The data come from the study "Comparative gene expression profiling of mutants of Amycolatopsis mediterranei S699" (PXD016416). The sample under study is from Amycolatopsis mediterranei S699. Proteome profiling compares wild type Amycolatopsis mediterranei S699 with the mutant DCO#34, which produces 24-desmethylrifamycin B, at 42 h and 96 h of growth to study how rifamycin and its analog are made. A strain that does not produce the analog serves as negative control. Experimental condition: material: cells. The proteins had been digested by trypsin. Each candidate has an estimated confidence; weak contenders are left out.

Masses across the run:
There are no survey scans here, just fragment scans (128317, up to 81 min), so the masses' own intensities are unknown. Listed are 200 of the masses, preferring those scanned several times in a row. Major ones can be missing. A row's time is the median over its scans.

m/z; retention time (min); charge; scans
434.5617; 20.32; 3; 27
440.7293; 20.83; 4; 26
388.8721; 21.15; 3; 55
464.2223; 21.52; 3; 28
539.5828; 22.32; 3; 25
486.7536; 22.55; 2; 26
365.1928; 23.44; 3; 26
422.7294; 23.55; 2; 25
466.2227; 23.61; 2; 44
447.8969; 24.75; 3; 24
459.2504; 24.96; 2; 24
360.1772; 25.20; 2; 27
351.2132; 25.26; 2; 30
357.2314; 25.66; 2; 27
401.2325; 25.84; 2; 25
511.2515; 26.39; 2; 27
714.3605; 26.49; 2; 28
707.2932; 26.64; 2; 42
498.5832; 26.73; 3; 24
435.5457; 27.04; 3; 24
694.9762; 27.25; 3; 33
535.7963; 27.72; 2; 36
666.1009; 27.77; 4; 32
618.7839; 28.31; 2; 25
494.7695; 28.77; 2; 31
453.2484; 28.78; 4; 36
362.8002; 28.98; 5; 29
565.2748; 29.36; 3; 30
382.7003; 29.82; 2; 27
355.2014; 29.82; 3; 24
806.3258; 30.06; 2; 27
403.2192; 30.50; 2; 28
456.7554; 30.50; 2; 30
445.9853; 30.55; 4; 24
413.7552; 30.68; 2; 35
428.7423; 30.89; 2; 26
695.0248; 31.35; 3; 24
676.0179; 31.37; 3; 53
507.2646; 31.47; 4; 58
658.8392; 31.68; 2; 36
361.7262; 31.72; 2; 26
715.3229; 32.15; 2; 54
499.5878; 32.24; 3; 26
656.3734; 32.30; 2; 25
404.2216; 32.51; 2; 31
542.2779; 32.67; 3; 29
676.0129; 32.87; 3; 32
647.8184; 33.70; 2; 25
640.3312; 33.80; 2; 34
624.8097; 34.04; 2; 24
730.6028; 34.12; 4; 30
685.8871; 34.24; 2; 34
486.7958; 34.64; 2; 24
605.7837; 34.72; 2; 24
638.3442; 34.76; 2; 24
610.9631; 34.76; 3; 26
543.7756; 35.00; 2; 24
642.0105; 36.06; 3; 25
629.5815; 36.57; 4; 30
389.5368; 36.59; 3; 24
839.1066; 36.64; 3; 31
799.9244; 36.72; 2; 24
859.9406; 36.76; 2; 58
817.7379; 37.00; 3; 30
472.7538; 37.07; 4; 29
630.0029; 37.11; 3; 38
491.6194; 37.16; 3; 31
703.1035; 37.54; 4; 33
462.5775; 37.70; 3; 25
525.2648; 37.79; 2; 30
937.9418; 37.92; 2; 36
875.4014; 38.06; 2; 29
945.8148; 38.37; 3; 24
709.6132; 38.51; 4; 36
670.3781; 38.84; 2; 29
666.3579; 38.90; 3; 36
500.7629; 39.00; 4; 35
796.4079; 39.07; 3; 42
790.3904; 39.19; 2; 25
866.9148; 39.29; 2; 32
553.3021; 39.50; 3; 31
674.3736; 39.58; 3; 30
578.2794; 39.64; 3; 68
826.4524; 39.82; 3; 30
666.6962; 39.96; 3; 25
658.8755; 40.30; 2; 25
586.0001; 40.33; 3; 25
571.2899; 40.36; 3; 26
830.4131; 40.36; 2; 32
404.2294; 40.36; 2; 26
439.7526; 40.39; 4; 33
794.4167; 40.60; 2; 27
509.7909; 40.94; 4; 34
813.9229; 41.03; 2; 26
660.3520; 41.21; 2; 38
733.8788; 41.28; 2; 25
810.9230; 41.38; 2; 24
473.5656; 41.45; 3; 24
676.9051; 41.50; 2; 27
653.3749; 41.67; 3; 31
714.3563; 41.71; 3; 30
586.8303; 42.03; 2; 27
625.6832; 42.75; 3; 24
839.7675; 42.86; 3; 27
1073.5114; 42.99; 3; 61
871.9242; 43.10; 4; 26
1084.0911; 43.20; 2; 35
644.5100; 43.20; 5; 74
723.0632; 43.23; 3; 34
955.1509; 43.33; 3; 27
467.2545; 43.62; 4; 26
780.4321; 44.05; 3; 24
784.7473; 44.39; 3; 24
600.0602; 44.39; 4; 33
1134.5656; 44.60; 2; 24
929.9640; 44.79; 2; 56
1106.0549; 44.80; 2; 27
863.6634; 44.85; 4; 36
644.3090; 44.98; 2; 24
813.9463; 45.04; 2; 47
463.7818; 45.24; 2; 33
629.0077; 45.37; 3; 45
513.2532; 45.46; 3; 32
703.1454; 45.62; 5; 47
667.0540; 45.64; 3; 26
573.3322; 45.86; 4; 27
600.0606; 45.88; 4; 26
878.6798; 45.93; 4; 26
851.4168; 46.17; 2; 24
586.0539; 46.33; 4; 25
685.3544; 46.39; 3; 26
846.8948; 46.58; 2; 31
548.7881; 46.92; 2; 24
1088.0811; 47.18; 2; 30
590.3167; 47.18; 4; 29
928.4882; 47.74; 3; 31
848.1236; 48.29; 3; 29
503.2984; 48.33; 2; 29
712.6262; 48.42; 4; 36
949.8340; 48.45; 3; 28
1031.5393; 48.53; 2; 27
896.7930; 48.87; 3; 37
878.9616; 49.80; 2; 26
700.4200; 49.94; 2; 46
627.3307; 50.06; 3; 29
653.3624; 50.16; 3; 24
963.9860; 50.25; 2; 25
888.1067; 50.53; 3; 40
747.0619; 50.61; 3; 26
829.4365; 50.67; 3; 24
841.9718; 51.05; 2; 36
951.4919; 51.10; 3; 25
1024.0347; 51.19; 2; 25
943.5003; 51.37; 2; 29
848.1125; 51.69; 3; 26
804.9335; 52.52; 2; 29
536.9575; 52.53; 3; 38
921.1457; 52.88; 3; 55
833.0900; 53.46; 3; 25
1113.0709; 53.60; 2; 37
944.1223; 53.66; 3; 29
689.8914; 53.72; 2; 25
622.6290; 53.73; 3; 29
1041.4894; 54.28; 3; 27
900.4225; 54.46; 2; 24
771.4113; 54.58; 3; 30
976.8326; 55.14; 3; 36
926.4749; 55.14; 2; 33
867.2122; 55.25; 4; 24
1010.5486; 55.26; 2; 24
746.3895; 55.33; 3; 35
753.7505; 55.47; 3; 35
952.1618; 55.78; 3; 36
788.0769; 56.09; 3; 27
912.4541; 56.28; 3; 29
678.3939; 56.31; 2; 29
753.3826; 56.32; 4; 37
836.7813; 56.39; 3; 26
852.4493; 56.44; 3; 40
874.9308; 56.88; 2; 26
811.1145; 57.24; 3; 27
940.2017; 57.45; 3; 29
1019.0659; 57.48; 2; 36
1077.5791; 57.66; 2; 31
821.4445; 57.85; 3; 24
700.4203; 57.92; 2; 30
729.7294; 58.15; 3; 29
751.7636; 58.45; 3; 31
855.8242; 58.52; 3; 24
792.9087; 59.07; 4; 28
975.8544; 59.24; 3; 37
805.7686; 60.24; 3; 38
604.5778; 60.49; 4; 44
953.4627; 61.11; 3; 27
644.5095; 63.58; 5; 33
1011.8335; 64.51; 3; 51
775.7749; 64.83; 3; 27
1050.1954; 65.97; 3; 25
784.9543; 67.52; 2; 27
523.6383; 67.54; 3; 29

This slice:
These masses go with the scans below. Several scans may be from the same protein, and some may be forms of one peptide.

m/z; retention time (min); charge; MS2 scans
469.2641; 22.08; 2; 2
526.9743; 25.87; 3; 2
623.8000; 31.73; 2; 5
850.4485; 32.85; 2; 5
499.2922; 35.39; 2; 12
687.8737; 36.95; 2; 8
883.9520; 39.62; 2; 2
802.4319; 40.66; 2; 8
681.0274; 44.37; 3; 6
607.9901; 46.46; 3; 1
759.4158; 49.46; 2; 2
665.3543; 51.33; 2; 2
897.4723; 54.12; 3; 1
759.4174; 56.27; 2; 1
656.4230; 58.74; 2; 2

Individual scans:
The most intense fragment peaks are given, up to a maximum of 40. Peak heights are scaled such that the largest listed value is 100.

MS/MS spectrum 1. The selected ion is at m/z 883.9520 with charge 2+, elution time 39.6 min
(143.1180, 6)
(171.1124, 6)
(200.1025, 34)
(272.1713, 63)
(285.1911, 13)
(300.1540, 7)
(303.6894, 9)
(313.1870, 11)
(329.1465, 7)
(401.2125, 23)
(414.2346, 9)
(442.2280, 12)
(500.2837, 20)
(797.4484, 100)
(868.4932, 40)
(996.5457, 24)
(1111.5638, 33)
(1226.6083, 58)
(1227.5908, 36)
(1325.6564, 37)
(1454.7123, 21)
Assignment: AAGLEVDDQAPTVVEPR
Estimated probability: 0.99
Fragment ions: y2 (272.1713), y3 (401.2125), y4 (500.2837), y7 (797.4484), y8 (868.4932), y9 (996.5457), y10 (1111.5638), y11 (1226.6083), y12 (1325.6564), y13 (1454.7123), b3 (200.1025), b4 (313.1870), b5 (442.2280), a4 (285.1911), a5 (414.2346), internal GL-CO (143.1180), internal GL (171.1124), internal GLE (300.1540)

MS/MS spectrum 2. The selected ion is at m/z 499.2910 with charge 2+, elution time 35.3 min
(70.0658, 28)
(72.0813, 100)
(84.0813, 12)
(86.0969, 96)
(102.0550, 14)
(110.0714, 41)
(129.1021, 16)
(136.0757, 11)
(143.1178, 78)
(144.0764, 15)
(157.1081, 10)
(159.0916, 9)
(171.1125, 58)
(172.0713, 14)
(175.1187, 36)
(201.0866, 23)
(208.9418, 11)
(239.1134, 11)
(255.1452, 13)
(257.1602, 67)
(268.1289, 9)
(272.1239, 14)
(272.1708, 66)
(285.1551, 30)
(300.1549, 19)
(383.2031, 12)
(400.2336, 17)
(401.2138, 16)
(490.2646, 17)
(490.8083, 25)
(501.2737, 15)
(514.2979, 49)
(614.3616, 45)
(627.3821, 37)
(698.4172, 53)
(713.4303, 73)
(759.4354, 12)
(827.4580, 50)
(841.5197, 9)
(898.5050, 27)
Assignment: VAEALLEPR
Estimated probability: 0.90
Fragment ions: y1 (175.1187), y2 (272.1708), y3 (401.2138), y4 (514.2979), y5 (627.3821), y6 (698.4172), y7 (827.4580), y8 (898.5050), b2 (171.1125), b3 (300.1549), y1-H2O (157.1081), y2-NH3 (255.1452), y3-H2O (383.2031), a2 (143.1178), internal AE (201.0866), internal AEA (272.1239), imm. P (70.0658), imm. V (72.0813), imm. L/I (86.0969), imm. E (102.0550)

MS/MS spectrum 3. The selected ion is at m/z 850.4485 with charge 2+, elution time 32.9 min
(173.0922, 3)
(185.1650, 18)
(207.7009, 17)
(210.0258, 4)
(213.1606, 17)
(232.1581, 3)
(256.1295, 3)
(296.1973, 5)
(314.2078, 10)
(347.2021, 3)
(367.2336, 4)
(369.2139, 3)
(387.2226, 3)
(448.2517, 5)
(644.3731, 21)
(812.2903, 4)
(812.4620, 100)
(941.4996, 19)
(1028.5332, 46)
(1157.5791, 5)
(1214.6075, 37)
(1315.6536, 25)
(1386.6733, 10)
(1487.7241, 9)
Assignment: LVTATGESEPAPVTTAR
Estimated probability: 0.99
Fragment ions: y3 (347.2021), y4 (448.2517), y6 (644.3731), y8 (812.4620), y9 (941.4996), y10 (1028.5332), y11 (1157.5791), y12 (1214.6075), y13 (1315.6536), y14 (1386.6733), y15 (1487.7241), b2 (213.1606), b3 (314.2078), b3-H2O (296.1973), b4-H2O (367.2336), a2 (185.1650), internal TA (173.0922), internal APVT (369.2139)

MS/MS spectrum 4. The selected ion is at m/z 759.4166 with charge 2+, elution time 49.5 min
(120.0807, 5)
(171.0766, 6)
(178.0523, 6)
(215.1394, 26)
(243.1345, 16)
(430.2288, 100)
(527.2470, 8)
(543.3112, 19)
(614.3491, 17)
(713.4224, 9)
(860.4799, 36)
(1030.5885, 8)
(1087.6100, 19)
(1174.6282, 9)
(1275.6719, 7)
Assignment: ELTSGGLFVALPGEK
Estimated probability: 0.99
Fragment ions: y4 (430.2288), y5 (543.3112), y6 (614.3491), y7 (713.4224), y8 (860.4799), y10 (1030.5885), y11 (1087.6100), y12 (1174.6282), y13 (1275.6719), b2 (243.1345), b6-H2O (527.2470), a2 (215.1394), imm. F (120.0807)

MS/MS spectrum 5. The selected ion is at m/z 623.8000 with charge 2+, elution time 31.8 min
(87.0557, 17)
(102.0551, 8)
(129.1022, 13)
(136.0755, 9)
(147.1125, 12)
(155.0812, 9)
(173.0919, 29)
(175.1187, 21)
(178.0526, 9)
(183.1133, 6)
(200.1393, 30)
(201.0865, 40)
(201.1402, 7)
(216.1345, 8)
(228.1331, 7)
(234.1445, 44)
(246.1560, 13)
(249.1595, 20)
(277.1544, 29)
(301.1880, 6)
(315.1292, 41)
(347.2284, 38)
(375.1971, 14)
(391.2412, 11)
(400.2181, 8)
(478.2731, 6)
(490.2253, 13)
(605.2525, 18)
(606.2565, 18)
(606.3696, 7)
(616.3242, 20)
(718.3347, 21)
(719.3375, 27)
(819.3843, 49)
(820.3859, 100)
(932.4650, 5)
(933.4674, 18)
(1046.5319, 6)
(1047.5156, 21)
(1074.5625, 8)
Assignment: AENITLDDEAR
Estimated probability: 0.99
Fragment ions: y1 (175.1187), y2 (246.1560), y3 (375.1971), y4 (490.2253), y5 (605.2525), y6 (718.3347), y7 (819.3843), y8 (932.4650), b2 (201.0865), b3 (315.1292), a2 (173.0919), imm. N (87.0557), imm. E (102.0551)

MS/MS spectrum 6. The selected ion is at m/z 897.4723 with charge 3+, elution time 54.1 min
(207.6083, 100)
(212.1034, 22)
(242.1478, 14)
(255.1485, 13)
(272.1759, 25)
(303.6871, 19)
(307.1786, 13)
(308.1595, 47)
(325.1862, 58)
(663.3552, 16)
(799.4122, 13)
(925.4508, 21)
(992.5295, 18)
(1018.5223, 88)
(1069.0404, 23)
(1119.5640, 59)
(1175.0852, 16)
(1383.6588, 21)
Assignment: NPLQTTPLLDTISENKFDAVFGGGR
Estimated probability: 0.90
Fragment ions: y7 (663.3552), y9 (925.4508), y13 (1383.6588), y19^2 (1018.5223), y20^2 (1069.0404), y21^2 (1119.5640), b2 (212.1034), b3 (325.1862), y22-NH3^2 (1175.0852), b3-H2O (307.1786), b3-NH3 (308.1595), internal LQ (242.1478)

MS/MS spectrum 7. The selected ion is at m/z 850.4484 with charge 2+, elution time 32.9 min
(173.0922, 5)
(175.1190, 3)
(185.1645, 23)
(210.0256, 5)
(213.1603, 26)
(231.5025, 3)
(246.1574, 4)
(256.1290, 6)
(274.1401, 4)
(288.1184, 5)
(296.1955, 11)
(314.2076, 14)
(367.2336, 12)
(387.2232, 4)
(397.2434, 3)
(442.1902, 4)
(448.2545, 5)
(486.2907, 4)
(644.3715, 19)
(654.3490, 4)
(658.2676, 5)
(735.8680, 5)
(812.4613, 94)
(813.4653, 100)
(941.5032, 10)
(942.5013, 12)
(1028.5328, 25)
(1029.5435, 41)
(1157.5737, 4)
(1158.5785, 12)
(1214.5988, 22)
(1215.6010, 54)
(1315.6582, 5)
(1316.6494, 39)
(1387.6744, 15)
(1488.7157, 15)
Same precursor as scan 3 and at about the same time. Shared peaks include that scan's y4, y6, y8, y9, y10, y11, y12 and y13.
Assignment: LVTATGESEPAPVTTAR
Estimated probability: 0.99
Fragment ions: y1 (175.1190), y2 (246.1574), y4 (448.2545), y6 (644.3715), y8 (812.4613), y9 (941.5032), y10 (1028.5328), y11 (1157.5737), y12 (1214.5988), y13 (1315.6582), b2 (213.1603), b3 (314.2076), b5 (486.2907), b3-H2O (296.1955), b4-H2O (367.2336), b7-H2O (654.3490), a2 (185.1645), internal TA (173.0922), internal TAT-H2O (256.1290), internal TAT (274.1401), internal TGE (288.1184), y9+i (942.5013)

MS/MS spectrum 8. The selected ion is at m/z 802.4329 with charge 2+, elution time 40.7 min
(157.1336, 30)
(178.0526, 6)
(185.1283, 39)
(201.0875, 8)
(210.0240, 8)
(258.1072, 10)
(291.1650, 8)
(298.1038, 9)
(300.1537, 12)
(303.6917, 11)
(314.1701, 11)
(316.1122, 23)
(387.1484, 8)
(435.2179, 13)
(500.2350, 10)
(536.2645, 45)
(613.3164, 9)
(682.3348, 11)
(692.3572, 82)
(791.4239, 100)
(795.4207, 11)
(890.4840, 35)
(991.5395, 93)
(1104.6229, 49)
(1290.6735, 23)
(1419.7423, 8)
Assignment: LAEGELTVVGVTGSSGK
Estimated probability: 0.99
Fragment ions: y3 (291.1650), y5 (435.2179), y6 (536.2645), y8 (692.3572), y9 (791.4239), y10 (890.4840), y11 (991.5395), y12 (1104.6229), y14 (1290.6735), y15 (1419.7423), b2 (185.1283), b3 (314.1701), b5 (500.2350), b6 (613.3164), b8-H2O (795.4207), a2 (157.1336), internal AE (201.0875), internal AEG (258.1072), internal EGE-H2O (298.1038), internal GEL (300.1537), internal EGE (316.1122), internal AEGE (387.1484)

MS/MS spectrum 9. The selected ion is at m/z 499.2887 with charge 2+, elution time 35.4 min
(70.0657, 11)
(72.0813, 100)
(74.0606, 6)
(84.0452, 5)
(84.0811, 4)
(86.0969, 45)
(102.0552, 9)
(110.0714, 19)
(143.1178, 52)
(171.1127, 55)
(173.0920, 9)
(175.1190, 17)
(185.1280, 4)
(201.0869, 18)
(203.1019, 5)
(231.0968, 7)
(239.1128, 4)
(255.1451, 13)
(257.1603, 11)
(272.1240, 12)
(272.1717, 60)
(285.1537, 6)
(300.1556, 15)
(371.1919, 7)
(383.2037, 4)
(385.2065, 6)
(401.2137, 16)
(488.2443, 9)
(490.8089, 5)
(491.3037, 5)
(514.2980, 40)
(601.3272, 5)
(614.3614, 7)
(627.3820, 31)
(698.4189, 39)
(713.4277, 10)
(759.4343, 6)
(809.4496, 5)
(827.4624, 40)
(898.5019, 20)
Same precursor as scan 2 and at about the same time. Recurring here: scan 2's y1, y2, y3, y4, y5, y6, y7 and y8.
Assignment: VAEALLEPR
Estimated probability: 0.99
Fragment ions: y1 (175.1190), y2 (272.1717), y3 (401.2137), y4 (514.2980), y5 (627.3820), y6 (698.4189), y7 (827.4624), y8 (898.5019), b2 (171.1127), b3 (300.1556), b4 (371.1919), y2-NH3 (255.1451), y3-H2O (383.2037), y7-H2O (809.4496), a2 (143.1178), internal AE-CO (173.0920), internal AL (185.1280), internal AE (201.0869), internal AEA (272.1240), internal AEAL (385.2065), imm. P (70.0657), imm. V (72.0813), imm. E-H2O (84.0452), imm. L/I (86.0969), imm. E (102.0552)

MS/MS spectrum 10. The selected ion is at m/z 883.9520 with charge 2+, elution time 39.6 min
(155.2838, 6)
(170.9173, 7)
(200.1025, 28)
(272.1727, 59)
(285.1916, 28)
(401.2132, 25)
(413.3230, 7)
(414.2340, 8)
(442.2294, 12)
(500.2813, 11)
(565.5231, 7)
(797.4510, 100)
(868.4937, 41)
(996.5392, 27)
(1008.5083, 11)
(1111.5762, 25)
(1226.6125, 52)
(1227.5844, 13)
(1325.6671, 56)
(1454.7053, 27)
Same precursor as scan 1 and at about the same time. Recurring here: that scan's y4, y7, y8, y9, y10, y11, y12 and y13.
Assignment: AAGLEVDDQAPTVVEPR
Estimated probability: 0.99
Fragment ions: y2 (272.1727), y3 (401.2132), y4 (500.2813), y7 (797.4510), y8 (868.4937), y9 (996.5392), y10 (1111.5762), y11 (1226.6125), y12 (1325.6671), y13 (1454.7053), b3 (200.1025), b5 (442.2294), a5 (414.2340)

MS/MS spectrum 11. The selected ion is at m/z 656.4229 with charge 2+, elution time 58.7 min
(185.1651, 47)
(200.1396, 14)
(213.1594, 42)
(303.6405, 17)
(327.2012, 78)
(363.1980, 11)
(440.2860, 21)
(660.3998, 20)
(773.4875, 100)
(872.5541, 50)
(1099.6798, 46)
Assignment: LVNLVLALLSTR
Estimated probability: 0.99
Fragment ions: y3 (363.1980), y6 (660.3998), y7 (773.4875), y8 (872.5541), y10 (1099.6798), b2 (213.1594), b3 (327.2012), b4 (440.2860), a2 (185.1651)

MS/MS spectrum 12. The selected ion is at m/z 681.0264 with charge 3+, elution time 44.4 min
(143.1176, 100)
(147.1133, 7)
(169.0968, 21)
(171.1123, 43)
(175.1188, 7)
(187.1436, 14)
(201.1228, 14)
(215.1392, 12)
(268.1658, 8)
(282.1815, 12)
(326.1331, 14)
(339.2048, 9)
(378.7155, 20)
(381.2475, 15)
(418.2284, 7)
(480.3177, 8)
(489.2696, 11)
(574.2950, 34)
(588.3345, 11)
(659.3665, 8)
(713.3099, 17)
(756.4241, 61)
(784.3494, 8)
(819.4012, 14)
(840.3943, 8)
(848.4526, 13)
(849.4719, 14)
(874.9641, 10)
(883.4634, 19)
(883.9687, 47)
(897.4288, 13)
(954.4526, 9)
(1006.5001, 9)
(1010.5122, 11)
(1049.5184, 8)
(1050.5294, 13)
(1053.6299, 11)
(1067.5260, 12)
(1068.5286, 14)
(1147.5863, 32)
Assignment: EVDAPAIVVPPLAAGEAHER
Estimated probability: 0.90
Fragment ions: y1 (175.1188), y8 (840.3943), y10 (1050.5294), y11 (1147.5863), y11^2 (574.2950), y17^2 (849.4719), y15-H2O^2 (756.4241), b3-H2O (326.1331), a2 (201.1228), internal PAI (282.1815), internal PAIV (381.2475), internal PAIVV (480.3177)

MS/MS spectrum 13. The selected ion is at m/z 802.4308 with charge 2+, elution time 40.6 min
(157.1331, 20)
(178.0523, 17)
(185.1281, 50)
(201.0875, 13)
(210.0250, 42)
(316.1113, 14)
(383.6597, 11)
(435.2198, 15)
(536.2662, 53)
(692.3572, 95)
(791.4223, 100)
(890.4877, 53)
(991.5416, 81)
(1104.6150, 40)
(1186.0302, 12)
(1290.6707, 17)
Same precursor as scan 8 and at about the same time. The peaks in common include that scan's y5, y6, y8, y9, y10, y11, y12 and y14.
Assignment: LAEGELTVVGVTGSSGK
Estimated probability: 0.99
Fragment ions: y5 (435.2198), y6 (536.2662), y8 (692.3572), y9 (791.4223), y10 (890.4877), y11 (991.5416), y12 (1104.6150), y14 (1290.6707), b2 (185.1281), a2 (157.1331), internal AE (201.0875), internal EGE (316.1113)

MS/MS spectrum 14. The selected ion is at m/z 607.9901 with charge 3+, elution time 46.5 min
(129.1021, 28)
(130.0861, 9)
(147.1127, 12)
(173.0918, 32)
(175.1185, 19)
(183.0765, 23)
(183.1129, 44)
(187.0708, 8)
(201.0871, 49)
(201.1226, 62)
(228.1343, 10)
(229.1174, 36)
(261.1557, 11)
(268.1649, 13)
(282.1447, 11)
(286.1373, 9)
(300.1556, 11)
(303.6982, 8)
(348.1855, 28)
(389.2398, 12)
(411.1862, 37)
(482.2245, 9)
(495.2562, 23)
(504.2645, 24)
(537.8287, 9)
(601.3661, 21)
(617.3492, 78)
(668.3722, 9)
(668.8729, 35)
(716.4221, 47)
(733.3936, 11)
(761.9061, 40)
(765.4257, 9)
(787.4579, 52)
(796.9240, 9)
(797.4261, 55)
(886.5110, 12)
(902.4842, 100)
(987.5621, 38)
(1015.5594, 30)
Assignment: EVAGEFDRPVILFSGGK as its M+1 isotope
Estimated probability: 0.90
Fragment ions: y1 (147.1127), y3 (261.1557), y4 (348.1855), y5 (495.2562), y12^2 (668.3722), y15^2 (796.9240), b2 (229.1174), b3 (300.1556), y1-H2O (129.1021), y1-NH3 (130.0861), b3-H2O (282.1447), a2 (201.1226), internal VAG (228.1343), y12^2+i (668.8729), y15^2+i (797.4261)

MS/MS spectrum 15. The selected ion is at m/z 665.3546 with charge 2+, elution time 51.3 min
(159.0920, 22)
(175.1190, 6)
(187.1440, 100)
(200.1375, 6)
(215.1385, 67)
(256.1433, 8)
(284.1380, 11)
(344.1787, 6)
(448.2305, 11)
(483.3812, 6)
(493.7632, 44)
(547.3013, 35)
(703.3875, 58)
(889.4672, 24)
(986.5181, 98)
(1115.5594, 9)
Assignment: TLEPWGVVSWR
Estimated probability: 0.99
Fragment ions: y1 (175.1190), y3 (448.2305), y4 (547.3013), y6 (703.3875), y7 (889.4672), y8 (986.5181), y8^2 (493.7632), y9 (1115.5594), b2 (215.1385), b3 (344.1787), a2 (187.1440), internal PW-CO (256.1433), internal PW (284.1380), imm. W (159.0920)

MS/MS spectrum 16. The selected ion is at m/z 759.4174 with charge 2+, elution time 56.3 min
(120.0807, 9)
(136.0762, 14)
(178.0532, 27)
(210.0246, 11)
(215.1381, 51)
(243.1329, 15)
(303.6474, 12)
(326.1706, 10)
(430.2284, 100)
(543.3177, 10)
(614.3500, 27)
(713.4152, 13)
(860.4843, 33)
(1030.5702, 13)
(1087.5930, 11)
Same precursor as scan 4, but 7 min later. Shared peaks include that scan's b2, y4, y5, y6, y7 and y8.
Assignment: ELTSGGLFVALPGEK
Estimated probability: 0.99
Fragment ions: y4 (430.2284), y5 (543.3177), y6 (614.3500), y7 (713.4152), y8 (860.4843), b2 (243.1329), b3-H2O (326.1706), a2 (215.1381), imm. F (120.0807)

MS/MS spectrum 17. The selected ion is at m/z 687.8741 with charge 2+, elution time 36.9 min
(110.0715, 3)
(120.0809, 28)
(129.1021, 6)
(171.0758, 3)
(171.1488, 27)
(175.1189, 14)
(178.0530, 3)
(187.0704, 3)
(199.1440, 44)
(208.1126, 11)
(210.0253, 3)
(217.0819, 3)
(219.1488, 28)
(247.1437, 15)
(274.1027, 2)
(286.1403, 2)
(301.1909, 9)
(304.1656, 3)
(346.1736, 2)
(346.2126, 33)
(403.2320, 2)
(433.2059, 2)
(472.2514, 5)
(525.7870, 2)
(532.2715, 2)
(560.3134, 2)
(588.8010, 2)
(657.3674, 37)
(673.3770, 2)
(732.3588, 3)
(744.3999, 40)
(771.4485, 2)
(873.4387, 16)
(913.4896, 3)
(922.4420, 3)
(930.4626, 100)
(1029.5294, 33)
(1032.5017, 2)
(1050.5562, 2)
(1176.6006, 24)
Assignment: VVFVGESPSAQVR
Estimated probability: 0.99
Fragment ions: y1 (175.1189), y5 (560.3134), y6 (657.3674), y7 (744.3999), y8 (873.4387), y9 (930.4626), y10 (1029.5294), y11 (1176.6006), y11^2 (588.8010), b2 (199.1440), b3 (346.2126), a2 (171.1488), internal GE (187.0704), internal ES (217.0819), internal VF-CO (219.1488), internal VF (247.1437), internal GES (274.1027), internal VGE (286.1403), internal FVG (304.1656), internal VFVG (403.2320), internal FVGE (433.2059), imm. F (120.0809)

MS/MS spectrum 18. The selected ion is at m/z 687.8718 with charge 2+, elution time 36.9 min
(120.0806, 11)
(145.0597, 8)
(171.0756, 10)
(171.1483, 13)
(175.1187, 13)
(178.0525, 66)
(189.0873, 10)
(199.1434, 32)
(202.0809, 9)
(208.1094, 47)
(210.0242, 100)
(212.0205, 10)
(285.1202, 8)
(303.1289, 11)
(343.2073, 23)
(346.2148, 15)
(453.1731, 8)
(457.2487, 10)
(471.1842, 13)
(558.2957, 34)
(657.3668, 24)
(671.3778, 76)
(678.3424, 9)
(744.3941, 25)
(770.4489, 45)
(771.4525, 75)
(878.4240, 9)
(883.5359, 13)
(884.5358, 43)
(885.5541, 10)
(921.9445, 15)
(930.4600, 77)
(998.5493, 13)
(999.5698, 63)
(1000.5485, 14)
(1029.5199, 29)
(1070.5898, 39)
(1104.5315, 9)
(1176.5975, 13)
Same precursor as scan 17 and at about the same time. Shared peaks include scan 17's b2, b3, y1, y6, y7, y9, y10 and y11.
Assignment: VVFVGESPSAQVR
Estimated probability: 0.99
Fragment ions: y1 (175.1187), y6 (657.3668), y7 (744.3941), y9 (930.4600), y10 (1029.5199), y11 (1176.5975), b2 (199.1434), b3 (346.2148), a2 (171.1483), imm. F (120.0806)
Likely also present: SGGTADLVLTNPAR, charge 2, m/z 686.37; its peaks: b2 (145.0597), b3 (202.0809), b4 (303.1289), y3 (343.2073), y4 (457.2487), y5 (558.2957), y6 (671.3778), y7 (770.4489), y8 (883.5359)

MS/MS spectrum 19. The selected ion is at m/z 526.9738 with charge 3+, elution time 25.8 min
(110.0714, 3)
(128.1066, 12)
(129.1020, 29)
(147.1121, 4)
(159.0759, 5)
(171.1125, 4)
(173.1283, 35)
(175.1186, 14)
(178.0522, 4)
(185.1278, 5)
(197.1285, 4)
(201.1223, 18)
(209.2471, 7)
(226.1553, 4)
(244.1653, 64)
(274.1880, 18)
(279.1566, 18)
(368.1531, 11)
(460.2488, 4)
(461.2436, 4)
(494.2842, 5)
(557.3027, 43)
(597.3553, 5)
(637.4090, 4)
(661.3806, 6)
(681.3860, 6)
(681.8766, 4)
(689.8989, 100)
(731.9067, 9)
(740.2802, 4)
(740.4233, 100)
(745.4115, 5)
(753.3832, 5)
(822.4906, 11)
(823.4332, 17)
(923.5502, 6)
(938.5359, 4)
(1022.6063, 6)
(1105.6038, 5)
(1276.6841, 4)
Assignment: VTGQVRPVGKPGEVR
Estimated probability: 0.99
Fragment ions: y1 (175.1186), y2 (274.1880), y4 (460.2488), y5 (557.3027), y5^2 (279.1566), y9 (938.5359), y11^2 (597.3553), y12^2 (661.3806), y13^2 (689.8989), y14^2 (740.4233), b2 (201.1223), b10 (1022.6063), y13-NH3^2 (681.3860), y14-NH3^2 (731.9067), a2 (173.1283), internal TG (159.0759), internal PV (197.1285), internal KP (226.1553)

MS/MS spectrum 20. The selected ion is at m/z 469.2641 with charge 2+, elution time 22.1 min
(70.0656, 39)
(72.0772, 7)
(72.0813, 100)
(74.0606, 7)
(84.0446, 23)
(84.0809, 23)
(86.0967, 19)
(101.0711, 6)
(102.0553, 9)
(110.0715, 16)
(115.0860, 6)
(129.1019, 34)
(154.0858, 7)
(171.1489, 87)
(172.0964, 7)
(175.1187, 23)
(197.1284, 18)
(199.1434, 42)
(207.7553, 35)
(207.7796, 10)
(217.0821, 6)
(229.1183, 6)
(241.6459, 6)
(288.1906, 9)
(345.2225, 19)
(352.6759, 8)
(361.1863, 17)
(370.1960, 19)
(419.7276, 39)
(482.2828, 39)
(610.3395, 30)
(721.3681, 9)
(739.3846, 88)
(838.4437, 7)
Assignment: VVEQHGLR
Estimated probability: 0.99
Fragment ions: y1 (175.1187), y3 (345.2225), y4 (482.2828), y4^2 (241.6459), y5 (610.3395), y6 (739.3846), y6^2 (370.1960), y7 (838.4437), y7^2 (419.7276), b2 (199.1434), y6-H2O (721.3681), y6-H2O^2 (361.1863), a2 (171.1489), internal VE (229.1183), imm. V (72.0813), imm. E-H2O (84.0446), imm. L/I (86.0967), imm. Q (101.0711), imm. E (102.0553), imm. H (110.0715)

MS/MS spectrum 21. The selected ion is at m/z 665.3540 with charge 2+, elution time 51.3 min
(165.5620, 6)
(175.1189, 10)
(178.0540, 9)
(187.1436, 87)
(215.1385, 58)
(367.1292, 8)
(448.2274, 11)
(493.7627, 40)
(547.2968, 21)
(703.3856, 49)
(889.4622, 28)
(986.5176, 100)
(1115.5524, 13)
The same precursor as scan 15 and at about the same time. Recurring here: that scan's y1, y3, y4, y6, y7, y8, y8^2 and y9.
Assignment: TLEPWGVVSWR
Estimated probability: 0.99
Fragment ions: y1 (175.1189), y3 (448.2274), y4 (547.2968), y6 (703.3856), y7 (889.4622), y8 (986.5176), y8^2 (493.7627), y9 (1115.5524), b2 (215.1385), a2 (187.1436)

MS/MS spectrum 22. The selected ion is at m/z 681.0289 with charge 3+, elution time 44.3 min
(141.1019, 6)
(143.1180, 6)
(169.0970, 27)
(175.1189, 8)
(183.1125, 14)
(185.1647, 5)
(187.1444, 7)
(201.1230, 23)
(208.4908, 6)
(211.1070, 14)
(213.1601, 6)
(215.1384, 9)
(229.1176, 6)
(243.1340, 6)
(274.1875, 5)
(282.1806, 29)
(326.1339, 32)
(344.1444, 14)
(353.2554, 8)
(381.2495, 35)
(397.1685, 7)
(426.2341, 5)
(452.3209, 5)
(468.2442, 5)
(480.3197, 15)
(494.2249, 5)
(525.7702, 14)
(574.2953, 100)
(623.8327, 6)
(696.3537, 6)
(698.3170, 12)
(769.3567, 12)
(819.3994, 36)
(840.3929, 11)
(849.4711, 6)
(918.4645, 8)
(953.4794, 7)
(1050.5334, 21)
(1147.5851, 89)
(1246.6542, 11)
Same precursor as scan 12 and at about the same time. Shared peaks include that scan's y1, y8, y10, y11, y11^2 and y17^2.
Assignment: EVDAPAIVVPPLAAGEAHER
Estimated probability: 0.99
Fragment ions: y1 (175.1189), y6 (698.3170), y7 (769.3567), y8 (840.3929), y9 (953.4794), y10 (1050.5334), y10^2 (525.7702), y11 (1147.5851), y11^2 (574.2953), y12 (1246.6542), y12^2 (623.8327), y17^2 (849.4711), b2 (229.1176), b3 (344.1444), b7 (696.3537), b2-H2O (211.1070), b3-H2O (326.1339), b4-H2O (397.1685), b5-H2O (494.2249), a2 (201.1230), internal AP-CO (141.1019), internal AP (169.0970), internal IV-CO (185.1647), internal IV (213.1601), internal PAI (282.1806), internal PAIV (381.2495), internal PAIVV (480.3197)

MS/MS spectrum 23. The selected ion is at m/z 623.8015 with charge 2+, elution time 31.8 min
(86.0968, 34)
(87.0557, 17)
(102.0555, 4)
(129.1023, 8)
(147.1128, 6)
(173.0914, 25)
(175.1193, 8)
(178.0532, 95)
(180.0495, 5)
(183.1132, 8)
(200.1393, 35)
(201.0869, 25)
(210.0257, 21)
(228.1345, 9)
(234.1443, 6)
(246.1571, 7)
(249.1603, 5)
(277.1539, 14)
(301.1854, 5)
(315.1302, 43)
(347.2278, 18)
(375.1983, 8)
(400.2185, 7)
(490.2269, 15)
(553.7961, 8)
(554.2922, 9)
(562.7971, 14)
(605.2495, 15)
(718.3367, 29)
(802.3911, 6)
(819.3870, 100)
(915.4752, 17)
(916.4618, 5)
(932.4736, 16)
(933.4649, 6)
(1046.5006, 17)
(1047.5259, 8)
The same precursor as scan 5 and at about the same time. Recurring here: scan 5's y1, y2, y3, y4, y5, y6, y7 and y8.
Assignment: AENITLDDEAR
Estimated probability: 0.99
Fragment ions: y1 (175.1193), y2 (246.1571), y3 (375.1983), y4 (490.2269), y5 (605.2495), y6 (718.3367), y7 (819.3870), y8 (932.4736), y9 (1046.5006), b2 (201.0869), b3 (315.1302), a2 (173.0914), internal NI-CO (200.1393), internal NI (228.1345), imm. L/I (86.0968), imm. N (87.0557), imm. E (102.0555)

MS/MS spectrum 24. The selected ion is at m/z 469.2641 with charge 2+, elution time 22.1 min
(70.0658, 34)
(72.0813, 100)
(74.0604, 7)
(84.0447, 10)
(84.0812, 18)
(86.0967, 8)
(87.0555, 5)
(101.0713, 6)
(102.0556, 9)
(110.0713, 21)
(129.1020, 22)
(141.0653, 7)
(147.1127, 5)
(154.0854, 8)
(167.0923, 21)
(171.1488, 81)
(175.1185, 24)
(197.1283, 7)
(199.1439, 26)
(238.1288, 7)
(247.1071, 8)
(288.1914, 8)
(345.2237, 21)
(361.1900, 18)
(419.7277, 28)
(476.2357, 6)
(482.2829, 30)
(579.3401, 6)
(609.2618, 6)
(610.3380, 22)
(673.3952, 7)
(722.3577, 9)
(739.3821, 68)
Same precursor as scan 20 and at about the same time. Shared peaks include scan 20's b2, y1, y3, y4, y5, y6 and y7^2.
Assignment: VVEQHGLR
Estimated probability: 0.99
Fragment ions: y1 (175.1185), y3 (345.2237), y4 (482.2829), y5 (610.3380), y6 (739.3821), y7^2 (419.7277), b2 (199.1439), y6-NH3 (722.3577), y6-H2O^2 (361.1900), a2 (171.1488), imm. V (72.0813), imm. E-H2O (84.0447), imm. L/I (86.0967), imm. Q (101.0713), imm. E (102.0556), imm. H (110.0713)

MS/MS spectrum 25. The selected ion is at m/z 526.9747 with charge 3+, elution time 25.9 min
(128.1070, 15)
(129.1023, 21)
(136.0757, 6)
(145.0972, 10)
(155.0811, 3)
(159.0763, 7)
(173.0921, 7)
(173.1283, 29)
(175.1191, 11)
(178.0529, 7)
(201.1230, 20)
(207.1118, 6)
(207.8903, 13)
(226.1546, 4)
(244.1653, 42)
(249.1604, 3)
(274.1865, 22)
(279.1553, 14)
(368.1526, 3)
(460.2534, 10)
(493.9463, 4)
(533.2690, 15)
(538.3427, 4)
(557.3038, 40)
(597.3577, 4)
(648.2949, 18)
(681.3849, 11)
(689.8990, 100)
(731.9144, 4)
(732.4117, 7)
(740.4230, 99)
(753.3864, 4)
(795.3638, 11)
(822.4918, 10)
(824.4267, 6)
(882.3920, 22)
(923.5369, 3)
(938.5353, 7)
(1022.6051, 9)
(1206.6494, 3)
The same precursor as scan 19 and at about the same time. Shared peaks include scan 19's y2, y4, y5, y5^2, y9, y11^2, y13^2 and y14^2.
Assignment: VTGQVRPVGKPGEVR
Estimated probability: 0.99
Fragment ions: y1 (175.1191), y2 (274.1865), y4 (460.2534), y5 (557.3038), y5^2 (279.1553), y9 (938.5353), y11^2 (597.3577), y13^2 (689.8990), y14^2 (740.4230), b2 (201.1230), b10 (1022.6051), y13-NH3^2 (681.3849), y14-NH3^2 (731.9144), a2 (173.1283), internal PG (155.0811), internal TG (159.0763), internal KP (226.1546)

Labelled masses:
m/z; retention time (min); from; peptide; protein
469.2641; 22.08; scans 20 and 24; VVEQHGLR; Sulfate adenylyltransferase subunit 2 (A0A9R0P336)
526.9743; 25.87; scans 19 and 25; VTGQVRPVGKPGEVR; HTH type 11 transcriptional regulator (A0A9R0UA82)
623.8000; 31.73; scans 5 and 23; AENITLDDEAR; murF
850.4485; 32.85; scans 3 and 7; LVTATGESEPAPVTTAR; HTH type 11 transcriptional regulator (A0A9R0UA82)
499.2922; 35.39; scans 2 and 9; VAEALLEPR; murF
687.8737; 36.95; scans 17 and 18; VVFVGESPSAQVR; murF
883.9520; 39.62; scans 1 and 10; AAGLEVDDQAPTVVEPR; HTH type 11 transcriptional regulator (A0A9R0UA82)
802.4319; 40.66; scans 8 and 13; LAEGELTVVGVTGSSGK; murF
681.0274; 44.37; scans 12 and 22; EVDAPAIVVPPLAAGEAHER; murF
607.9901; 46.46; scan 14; EVAGEFDRPVILFSGGK as its M+1 isotope; Sulfate adenylyltransferase subunit 2 (A0A9R0P336)
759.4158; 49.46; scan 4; ELTSGGLFVALPGEK; murF
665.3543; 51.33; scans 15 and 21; TLEPWGVVSWR; HTH type 11 transcriptional regulator (A0A9R0UA82)
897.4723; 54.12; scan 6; NPLQTTPLLDTISENKFDAVFGGGR; Sulfate adenylyltransferase subunit 2 (A0A9R0P336)
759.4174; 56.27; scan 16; ELTSGGLFVALPGEK; murF
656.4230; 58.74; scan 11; LVNLVLALLSTR; HTH type 11 transcriptional regulator (A0A9R0UA82)

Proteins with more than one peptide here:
- Scans 1, 3, 7, 10, 11, 15, 19, 21 and 25: 5 peptides of HTH type 11 transcriptional regulator (RAM_24865, A0A9R0UA82). These scans cover residues 9-20, 123-139, 175-185, 208-222 and 232-248 of its 327 residues.
- Scans 2, 4, 5, 8, 9, 12, 13, 16, 17, 18, 22 and 23: 6 peptides of UDP-N-acetylmuramoyl-tripeptide--D-alanyl-D-alanine ligase (murF, A0A9R0P271). These scans cover residues 36-50, 73-92, 122-138, 262-285 and 478-486 of its 500 residues.
- Scans 6, 14, 20 and 24: 3 peptides of Sulfate adenylyltransferase subunit 2 (RAM_34165, A0A9R0P336). These scans cover residues 28-44, 85-92 and 116-140 of its 306 residues.